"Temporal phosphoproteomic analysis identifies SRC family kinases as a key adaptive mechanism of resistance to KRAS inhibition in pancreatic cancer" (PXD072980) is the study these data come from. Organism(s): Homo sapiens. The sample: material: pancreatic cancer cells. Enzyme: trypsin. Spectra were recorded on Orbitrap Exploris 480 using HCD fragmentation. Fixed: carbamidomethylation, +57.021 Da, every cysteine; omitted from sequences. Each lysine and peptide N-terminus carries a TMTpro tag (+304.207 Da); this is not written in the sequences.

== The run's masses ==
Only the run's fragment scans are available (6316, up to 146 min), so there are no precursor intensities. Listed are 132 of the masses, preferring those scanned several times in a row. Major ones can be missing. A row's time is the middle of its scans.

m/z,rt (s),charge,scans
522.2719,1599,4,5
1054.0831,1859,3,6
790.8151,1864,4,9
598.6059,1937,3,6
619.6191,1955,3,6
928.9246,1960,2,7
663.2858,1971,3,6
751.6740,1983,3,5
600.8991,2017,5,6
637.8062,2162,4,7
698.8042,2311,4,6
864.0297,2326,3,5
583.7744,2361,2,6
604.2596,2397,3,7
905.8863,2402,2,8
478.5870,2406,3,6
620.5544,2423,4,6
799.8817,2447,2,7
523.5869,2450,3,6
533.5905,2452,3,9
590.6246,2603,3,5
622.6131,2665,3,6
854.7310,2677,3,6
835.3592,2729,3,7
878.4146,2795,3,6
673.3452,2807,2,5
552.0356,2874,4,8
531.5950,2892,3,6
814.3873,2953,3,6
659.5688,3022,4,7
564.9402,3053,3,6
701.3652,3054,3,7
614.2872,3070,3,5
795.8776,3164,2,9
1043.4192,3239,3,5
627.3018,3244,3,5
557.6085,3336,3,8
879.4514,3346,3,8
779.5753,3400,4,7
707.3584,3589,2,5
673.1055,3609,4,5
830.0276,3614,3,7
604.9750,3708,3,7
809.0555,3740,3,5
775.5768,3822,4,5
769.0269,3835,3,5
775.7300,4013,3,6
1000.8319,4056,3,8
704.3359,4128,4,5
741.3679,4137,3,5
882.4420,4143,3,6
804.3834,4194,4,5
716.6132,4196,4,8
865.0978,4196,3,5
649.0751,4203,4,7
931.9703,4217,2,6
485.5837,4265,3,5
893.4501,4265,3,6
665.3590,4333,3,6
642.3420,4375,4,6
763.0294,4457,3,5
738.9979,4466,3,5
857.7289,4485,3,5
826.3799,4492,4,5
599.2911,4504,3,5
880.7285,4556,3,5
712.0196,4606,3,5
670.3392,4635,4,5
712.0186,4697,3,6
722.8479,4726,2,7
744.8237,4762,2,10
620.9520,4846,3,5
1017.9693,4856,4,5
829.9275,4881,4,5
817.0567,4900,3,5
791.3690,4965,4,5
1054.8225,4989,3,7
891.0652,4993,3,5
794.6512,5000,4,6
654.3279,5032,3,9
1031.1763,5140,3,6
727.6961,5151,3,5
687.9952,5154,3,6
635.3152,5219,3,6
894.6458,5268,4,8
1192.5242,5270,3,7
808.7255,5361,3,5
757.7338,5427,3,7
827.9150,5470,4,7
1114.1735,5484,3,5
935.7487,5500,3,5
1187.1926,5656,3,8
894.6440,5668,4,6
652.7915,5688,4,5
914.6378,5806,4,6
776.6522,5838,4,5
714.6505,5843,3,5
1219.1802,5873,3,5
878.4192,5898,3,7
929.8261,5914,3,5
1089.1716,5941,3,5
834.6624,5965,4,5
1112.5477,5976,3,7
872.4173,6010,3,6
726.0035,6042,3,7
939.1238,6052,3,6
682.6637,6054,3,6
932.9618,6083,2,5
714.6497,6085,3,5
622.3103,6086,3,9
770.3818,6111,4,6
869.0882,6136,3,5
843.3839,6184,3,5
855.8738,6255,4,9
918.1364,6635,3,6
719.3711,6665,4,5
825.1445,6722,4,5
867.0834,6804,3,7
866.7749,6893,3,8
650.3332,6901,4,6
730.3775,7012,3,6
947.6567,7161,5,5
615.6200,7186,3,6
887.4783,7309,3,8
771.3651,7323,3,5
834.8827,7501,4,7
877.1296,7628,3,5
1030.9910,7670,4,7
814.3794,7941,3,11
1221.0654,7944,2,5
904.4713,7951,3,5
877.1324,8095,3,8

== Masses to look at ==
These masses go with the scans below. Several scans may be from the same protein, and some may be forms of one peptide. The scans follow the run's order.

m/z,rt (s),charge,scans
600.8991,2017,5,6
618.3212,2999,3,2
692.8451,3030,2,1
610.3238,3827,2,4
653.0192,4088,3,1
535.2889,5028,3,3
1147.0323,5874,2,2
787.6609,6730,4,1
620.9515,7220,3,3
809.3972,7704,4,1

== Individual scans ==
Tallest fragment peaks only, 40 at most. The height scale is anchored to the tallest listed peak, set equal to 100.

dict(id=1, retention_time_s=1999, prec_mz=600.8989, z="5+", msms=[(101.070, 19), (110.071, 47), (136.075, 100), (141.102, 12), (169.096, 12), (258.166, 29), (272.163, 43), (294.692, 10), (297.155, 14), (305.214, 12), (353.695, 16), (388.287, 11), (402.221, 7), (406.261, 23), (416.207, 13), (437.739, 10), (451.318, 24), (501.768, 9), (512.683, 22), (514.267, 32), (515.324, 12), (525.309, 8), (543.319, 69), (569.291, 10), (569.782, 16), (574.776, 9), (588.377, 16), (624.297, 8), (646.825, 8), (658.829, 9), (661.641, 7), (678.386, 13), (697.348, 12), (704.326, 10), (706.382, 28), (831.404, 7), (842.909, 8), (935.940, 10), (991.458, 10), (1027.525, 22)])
Plausible peptides:
* THYPAQQGEYQTHQPVY[+79.9663]HK - confident, 99%
What each peak is:
| m/z | ion |
|---|---|
| 101.070 | imm. Q |
| 110.071 | imm. H |
| 136.075 | imm. Y |
| 141.102 | PA-CO internal |
| 169.096 | PA internal |
| 272.163 | b_2++ |
| 294.692 | y_2++ |
| 297.155 | PAQ internal |
| 305.214 | whole tag |
| 353.695 | b_3++ |
| 402.221 | b_4++ |
| 406.261 | b_1 |
| 416.207 | y_3++ |
| 437.739 | b_5++ |
| 451.318 | y_1 |
| 501.768 | b_6++ |
| 514.267 | y_5++ |
| 515.324 | a_2 |
| 525.309 | b_2-H2O |
| 543.319 | b_2 |
| 569.782 | y_6-NH3++ |
| 588.377 | y_2 |
| 624.297 | y_12+++ |
| 646.825 | y_7++ |
| 658.829 | b_9++ |
| 678.386 | a_3 |
| 697.348 | y_8++ |
| 706.382 | b_3 |
| 831.404 | y_3 |
| 842.909 | y_10++ |
| 935.940 | y_12++ |
| 991.458 | y_13-NH3++ |
| 1027.525 | y_5 |

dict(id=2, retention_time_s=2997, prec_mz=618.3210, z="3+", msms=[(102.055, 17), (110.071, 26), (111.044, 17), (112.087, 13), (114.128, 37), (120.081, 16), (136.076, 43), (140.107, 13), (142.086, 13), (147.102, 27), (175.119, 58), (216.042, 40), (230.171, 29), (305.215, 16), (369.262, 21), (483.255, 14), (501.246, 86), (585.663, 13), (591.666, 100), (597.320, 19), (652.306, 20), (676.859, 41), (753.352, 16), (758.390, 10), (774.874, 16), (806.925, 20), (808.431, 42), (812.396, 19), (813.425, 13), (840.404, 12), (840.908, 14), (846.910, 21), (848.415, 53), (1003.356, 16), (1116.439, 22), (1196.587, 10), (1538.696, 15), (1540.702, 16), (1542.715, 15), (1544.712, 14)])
Plausible peptides:
* KIY[+79.9663]SGDYYR - confident, 99%
What each peak is:
| m/z | ion |
|---|---|
| 112.087 | imm. R-NH3 |
| 136.076 | imm. Y |
| 175.119 | y_1 |
| 216.042 | imm. Y(ph) |
| 305.215 | whole tag |
| 369.262 | b_1++ |
| 501.246 | y_3 |
| 585.663 | precursor-H3PO4+++ |
| 676.859 | b_6++ |
| 758.390 | b_7++ |
| 1003.356 | y_7 |
| 1116.439 | y_8 |

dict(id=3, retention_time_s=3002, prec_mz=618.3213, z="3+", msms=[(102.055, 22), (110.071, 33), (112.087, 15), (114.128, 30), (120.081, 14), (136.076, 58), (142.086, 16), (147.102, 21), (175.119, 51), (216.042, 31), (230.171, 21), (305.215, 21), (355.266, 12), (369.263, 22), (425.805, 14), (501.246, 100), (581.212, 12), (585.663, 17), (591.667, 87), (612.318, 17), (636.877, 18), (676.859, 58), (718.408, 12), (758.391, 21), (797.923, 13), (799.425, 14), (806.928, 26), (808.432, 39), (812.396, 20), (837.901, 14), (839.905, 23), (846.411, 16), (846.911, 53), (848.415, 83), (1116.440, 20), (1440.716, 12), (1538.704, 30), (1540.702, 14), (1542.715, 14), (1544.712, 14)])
Plausible peptides:
* KIY[+79.9663]SGDYYR - possible, 50%
* KIYSGDYY[+79.9663]R - unlikely, 35%
* KIYSGDY[+79.9663]YR - unlikely, 15%
Localization is not certain.
What each peak is (first sequence):
| m/z | ion |
|---|---|
| 112.087 | imm. R-NH3 |
| 136.076 | imm. Y |
| 175.119 | y_1 |
| 216.042 | imm. Y(ph) |
| 305.215 | whole tag |
| 369.263 | b_1++ |
| 425.805 | b_2++ |
| 501.246 | y_3 |
| 585.663 | precursor-H3PO4+++ |
| 612.318 | precursor-H2O+++ |
| 676.859 | b_6++ |
| 758.391 | b_7++ |
| 1116.440 | y_8 |

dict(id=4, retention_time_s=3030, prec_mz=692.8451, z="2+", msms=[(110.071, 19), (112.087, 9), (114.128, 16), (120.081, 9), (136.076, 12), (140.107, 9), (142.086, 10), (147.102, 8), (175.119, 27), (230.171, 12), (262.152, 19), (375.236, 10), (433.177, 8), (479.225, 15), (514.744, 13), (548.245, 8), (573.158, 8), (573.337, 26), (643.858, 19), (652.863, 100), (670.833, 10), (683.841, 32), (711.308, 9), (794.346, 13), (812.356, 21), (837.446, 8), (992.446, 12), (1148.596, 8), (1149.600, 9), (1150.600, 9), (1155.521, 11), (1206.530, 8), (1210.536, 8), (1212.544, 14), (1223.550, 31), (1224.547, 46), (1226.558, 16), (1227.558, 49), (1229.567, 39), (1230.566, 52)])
Plausible peptides:
* Y[+79.9663]YTPTISR - confident, 99%
What each peak is:
| m/z | ion |
|---|---|
| 112.087 | imm. R-NH3 |
| 136.076 | imm. Y |
| 175.119 | y_1 |
| 262.152 | y_2 |
| 375.236 | y_3 |
| 548.245 | b_1 |
| 573.337 | y_5 |
| 643.858 | precursor-H3PO4++ |
| 683.841 | precursor-H2O++ |
| 711.308 | b_2 |
| 794.346 | b_3-H2O |
| 812.356 | b_3 |
| 837.446 | y_7 |
| 992.446 | b_5-H2O |

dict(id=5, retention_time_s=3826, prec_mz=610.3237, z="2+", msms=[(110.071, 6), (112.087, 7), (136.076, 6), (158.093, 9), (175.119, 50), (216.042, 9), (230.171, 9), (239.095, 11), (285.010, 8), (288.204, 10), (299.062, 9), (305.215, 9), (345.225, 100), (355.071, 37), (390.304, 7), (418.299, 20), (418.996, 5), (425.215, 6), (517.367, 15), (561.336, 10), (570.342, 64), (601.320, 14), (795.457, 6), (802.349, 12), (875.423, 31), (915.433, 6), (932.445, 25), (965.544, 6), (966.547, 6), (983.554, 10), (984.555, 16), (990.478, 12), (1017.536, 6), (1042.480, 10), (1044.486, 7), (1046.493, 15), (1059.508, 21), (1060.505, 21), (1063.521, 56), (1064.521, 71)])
Plausible peptides:
* LVY[+79.9663]DGIR - confident, 99%
What each peak is:
| m/z | ion |
|---|---|
| 112.087 | imm. R-NH3 |
| 136.076 | imm. Y |
| 158.093 | y_1-NH3 |
| 175.119 | y_1 |
| 216.042 | imm. Y(ph) |
| 288.204 | y_2 |
| 305.215 | whole tag |
| 345.225 | y_3 |
| 390.304 | a_1 |
| 418.299 | b_1 |
| 517.367 | b_2 |
| 561.336 | precursor-H3PO4++ |
| 601.320 | precursor-H2O++ |
| 802.349 | y_6 |
| 875.423 | b_4 |
| 932.445 | b_5 |

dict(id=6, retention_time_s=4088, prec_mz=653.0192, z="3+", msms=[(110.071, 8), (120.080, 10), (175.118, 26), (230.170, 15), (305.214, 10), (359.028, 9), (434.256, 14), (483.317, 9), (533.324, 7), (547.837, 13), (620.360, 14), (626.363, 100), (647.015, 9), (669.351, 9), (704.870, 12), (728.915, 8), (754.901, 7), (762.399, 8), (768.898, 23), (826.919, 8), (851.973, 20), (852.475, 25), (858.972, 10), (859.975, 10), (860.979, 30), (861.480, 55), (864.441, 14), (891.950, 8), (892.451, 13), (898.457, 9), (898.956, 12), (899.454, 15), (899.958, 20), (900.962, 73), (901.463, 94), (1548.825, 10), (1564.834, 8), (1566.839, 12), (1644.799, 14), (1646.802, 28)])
Plausible peptides:
* EVKEY[+79.9663]AQVFR - confident, 99%
What each peak is:
| m/z | ion |
|---|---|
| 120.080 | imm. F |
| 175.118 | y_1 |
| 305.214 | whole tag |
| 434.256 | b_1 |
| 483.317 | b_3++ |
| 533.324 | b_2 |
| 547.837 | b_4++ |
| 647.015 | precursor-H2O+++ |
| 669.351 | b_5++ |
| 704.870 | b_6++ |
| 762.399 | y_9++ |
| 768.898 | b_7++ |

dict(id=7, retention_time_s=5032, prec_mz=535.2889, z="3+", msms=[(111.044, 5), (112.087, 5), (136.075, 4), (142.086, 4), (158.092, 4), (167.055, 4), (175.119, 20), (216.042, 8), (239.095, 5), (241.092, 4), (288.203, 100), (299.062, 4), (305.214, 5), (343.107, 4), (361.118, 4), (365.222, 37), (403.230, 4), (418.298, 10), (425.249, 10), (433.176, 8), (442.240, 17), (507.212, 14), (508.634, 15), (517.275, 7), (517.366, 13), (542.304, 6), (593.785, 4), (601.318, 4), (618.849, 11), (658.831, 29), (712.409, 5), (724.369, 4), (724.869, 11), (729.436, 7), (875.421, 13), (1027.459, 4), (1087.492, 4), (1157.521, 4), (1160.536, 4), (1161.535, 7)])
Relative to scan 5, the neutral mass is about 384.21 Da heavier. Shared peaks include scan 5's b_1, b_2, b_4, y_1 and y_2. Shifted by that mass: that scan's y_3 to 729.436 (y_6 here).
Plausible peptides:
* LVY[+79.9663]DGIRDIR - confident, 99%
What each peak is:
| m/z | ion |
|---|---|
| 112.087 | imm. R-NH3 |
| 136.075 | imm. Y |
| 158.092 | y_1-NH3 |
| 175.119 | y_1 |
| 216.042 | imm. Y(ph) |
| 288.203 | y_2 |
| 305.214 | whole tag |
| 343.107 | VY[+79.9663] internal |
| 365.222 | y_6++ |
| 403.230 | y_3 |
| 418.298 | b_1 |
| 442.240 | DGIR internal |
| 517.366 | b_2 |
| 542.304 | y_4-NH3 |
| 593.785 | y_9++ |
| 601.318 | b_7++ |
| 658.831 | b_8++ |
| 712.409 | y_6-NH3 |
| 729.436 | y_6 |
| 875.421 | b_4 |
| 1087.492 | y_8 |

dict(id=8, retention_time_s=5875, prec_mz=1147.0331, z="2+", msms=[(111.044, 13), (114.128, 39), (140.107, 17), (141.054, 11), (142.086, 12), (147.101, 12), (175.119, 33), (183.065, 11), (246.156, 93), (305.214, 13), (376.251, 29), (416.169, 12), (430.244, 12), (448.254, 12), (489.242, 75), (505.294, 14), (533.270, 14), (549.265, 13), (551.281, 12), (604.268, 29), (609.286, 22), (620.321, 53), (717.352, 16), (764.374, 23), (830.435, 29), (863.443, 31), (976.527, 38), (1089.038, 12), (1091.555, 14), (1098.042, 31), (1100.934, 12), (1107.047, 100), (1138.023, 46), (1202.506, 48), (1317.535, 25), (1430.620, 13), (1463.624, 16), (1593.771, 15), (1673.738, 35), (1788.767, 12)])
Plausible peptides:
* AEDGSVIDY[+79.9663]ELIDQDAR - confident, 99%
What each peak is:
| m/z | ion |
|---|---|
| 175.119 | y_1 |
| 246.156 | y_2 |
| 305.214 | whole tag |
| 376.251 | b_1 |
| 489.242 | y_4 |
| 505.294 | b_2 |
| 604.268 | y_5 |
| 620.321 | b_3 |
| 717.352 | y_6 |
| 764.374 | b_5 |
| 830.435 | y_7 |
| 863.443 | b_6 |
| 976.527 | b_7 |
| 1091.555 | b_8 |
| 1098.042 | precursor-H3PO4++ |
| 1138.023 | precursor-H2O++ |
| 1202.506 | y_9 |
| 1317.535 | y_10 |
| 1430.620 | y_11 |
| 1463.624 | b_10 |
| 1673.738 | y_14 |
| 1788.767 | y_15 |

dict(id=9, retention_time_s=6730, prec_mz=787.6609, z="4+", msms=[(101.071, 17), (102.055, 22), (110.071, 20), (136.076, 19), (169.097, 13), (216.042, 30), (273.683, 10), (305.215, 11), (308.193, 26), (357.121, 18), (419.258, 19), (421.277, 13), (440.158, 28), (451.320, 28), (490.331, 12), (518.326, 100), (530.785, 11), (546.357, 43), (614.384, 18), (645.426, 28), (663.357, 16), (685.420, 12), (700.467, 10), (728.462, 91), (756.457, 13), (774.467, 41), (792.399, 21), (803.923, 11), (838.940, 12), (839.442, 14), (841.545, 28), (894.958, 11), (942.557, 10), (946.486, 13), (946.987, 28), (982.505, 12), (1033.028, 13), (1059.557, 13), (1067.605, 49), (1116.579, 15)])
Plausible peptides:
* NVPILY[+79.9663]TASQACLQHPDVAAYK - probable, 95%
What each peak is:
| m/z | ion |
|---|---|
| 101.071 | imm. Q |
| 110.071 | imm. H |
| 136.076 | imm. Y |
| 216.042 | imm. Y(ph) |
| 305.215 | whole tag |
| 357.121 | LY[+79.9663] internal |
| 419.258 | b_1 |
| 451.320 | y_1 |
| 490.331 | a_2 |
| 518.326 | b_2 |
| 614.384 | y_2 |
| 685.420 | y_3 |
| 700.467 | a_4 |
| 728.462 | b_4 |
| 756.457 | y_4 |
| 838.940 | y_12++ |
| 839.442 | y_12++ 13C |
| 841.545 | b_5 |
| 946.486 | y_14++ |
| 946.987 | y_14++ 13C |
| 1067.605 | y_7 |

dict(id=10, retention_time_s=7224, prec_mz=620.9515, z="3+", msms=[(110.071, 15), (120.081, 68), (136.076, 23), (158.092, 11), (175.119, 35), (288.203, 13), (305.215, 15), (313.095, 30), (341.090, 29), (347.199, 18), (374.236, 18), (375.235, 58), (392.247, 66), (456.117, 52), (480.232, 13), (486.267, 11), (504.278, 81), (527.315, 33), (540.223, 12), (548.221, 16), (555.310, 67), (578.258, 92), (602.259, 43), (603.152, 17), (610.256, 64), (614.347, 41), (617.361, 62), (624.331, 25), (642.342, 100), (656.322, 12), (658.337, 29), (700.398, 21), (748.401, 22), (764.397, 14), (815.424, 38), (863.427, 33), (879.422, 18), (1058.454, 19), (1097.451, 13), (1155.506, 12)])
Plausible peptides:
* SYSPY[+79.9663]DM[+15.9949]LESIR - confident, 99%
What each peak is:
| m/z | ion |
|---|---|
| 136.076 | imm. Y |
| 158.092 | y_1-NH3 |
| 175.119 | y_1 |
| 288.203 | y_2 |
| 305.215 | whole tag |
| 313.095 | PY[+79.9663]-CO internal |
| 341.090 | PY[+79.9663] internal |
| 375.235 | y_3 |
| 392.247 | b_1 |
| 456.117 | PY[+79.9663]D internal |
| 486.267 | y_4-H2O |
| 504.278 | y_4 |
| 527.315 | a_2 |
| 555.310 | b_2 |
| 578.258 | y_9-CH4SO++ |
| 603.152 | PY[+79.9663]DM[+15.9949] internal |
| 610.256 | y_9++ |
| 614.347 | a_3 |
| 617.361 | y_5 |
| 624.331 | b_3-H2O |
| 642.342 | b_3 |
| 700.398 | y_6-CH4SO |
| 764.397 | y_6 |
| 815.424 | y_7-CH4SO |
| 879.422 | y_7 |
| 1058.454 | y_8-CH4SO |
| 1097.451 | b_6 |
| 1155.506 | y_9-CH4SO |

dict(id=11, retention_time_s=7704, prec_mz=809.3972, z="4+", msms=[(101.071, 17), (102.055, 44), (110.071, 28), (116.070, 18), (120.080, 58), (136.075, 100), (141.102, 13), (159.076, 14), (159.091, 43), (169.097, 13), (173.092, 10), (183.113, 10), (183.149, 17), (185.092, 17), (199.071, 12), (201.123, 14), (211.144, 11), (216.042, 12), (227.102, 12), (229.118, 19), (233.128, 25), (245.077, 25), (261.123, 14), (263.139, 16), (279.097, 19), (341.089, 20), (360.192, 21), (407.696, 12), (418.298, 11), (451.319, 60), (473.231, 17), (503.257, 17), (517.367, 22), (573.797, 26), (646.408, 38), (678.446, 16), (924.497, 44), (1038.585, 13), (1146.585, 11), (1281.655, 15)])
Plausible peptides:
* LVEYDIDEVVYDEDSPY[+79.9663]QNIK - probable, 90%
What each peak is:
| m/z | ion |
|---|---|
| 101.071 | imm. Q |
| 102.055 | imm. E |
| 136.075 | imm. Y |
| 216.042 | imm. Y(ph) |
| 418.298 | b_1 |
| 451.319 | y_1 |
| 517.367 | b_2 |
| 573.797 | y_6++ |
| 646.408 | b_3 |
| 678.446 | y_3 |
| 924.497 | b_5 |
| 1146.585 | y_6 |
| 1281.655 | b_8 |

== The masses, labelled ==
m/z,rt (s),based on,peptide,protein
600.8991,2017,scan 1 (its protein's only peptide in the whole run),THYPAQQGEYQTHQPVY[+79.9663]HK,BAG3 (rests on one peptide)
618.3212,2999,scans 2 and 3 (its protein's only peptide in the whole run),KIY[+79.9663]SGDYYR,TYRO3 (or a close relative) (rests on one peptide)
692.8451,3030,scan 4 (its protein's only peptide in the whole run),Y[+79.9663]YTPTISR,PSMB2 (rests on one peptide)
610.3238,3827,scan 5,LVY[+79.9663]DGIR,CTNNA1
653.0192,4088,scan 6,EVKEY[+79.9663]AQVFR,CTNNA1 (or a close relative)
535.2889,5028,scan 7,LVY[+79.9663]DGIRDIR,CTNNA1
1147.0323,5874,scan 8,AEDGSVIDY[+79.9663]ELIDQDAR,ANXA2
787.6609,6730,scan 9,NVPILY[+79.9663]TASQACLQHPDVAAYK,CTNNA1
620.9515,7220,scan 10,SYSPY[+79.9663]DM[+15.9949]LESIR,ANXA2 (or a close relative)
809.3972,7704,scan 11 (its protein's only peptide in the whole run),LVEYDIDEVVYDEDSPY[+79.9663]QNIK,SMS (rests on one peptide)

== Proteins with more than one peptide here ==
- Scans 5, 6, 7 and 9: 4 peptides of Catenin alpha-1 (CTNNA1, P35221). These scans cover residues 217-238, 415-424 and 617-626 of its 906 residues. 1 of the peptides could also come from a close relative.
- Scans 8 and 10: 2 peptides of Annexin A2 (ANXA2, P07355). These scans cover residues 180-196 and 234-245 of its 339 residues. 1 of the peptides could also come from a close relative.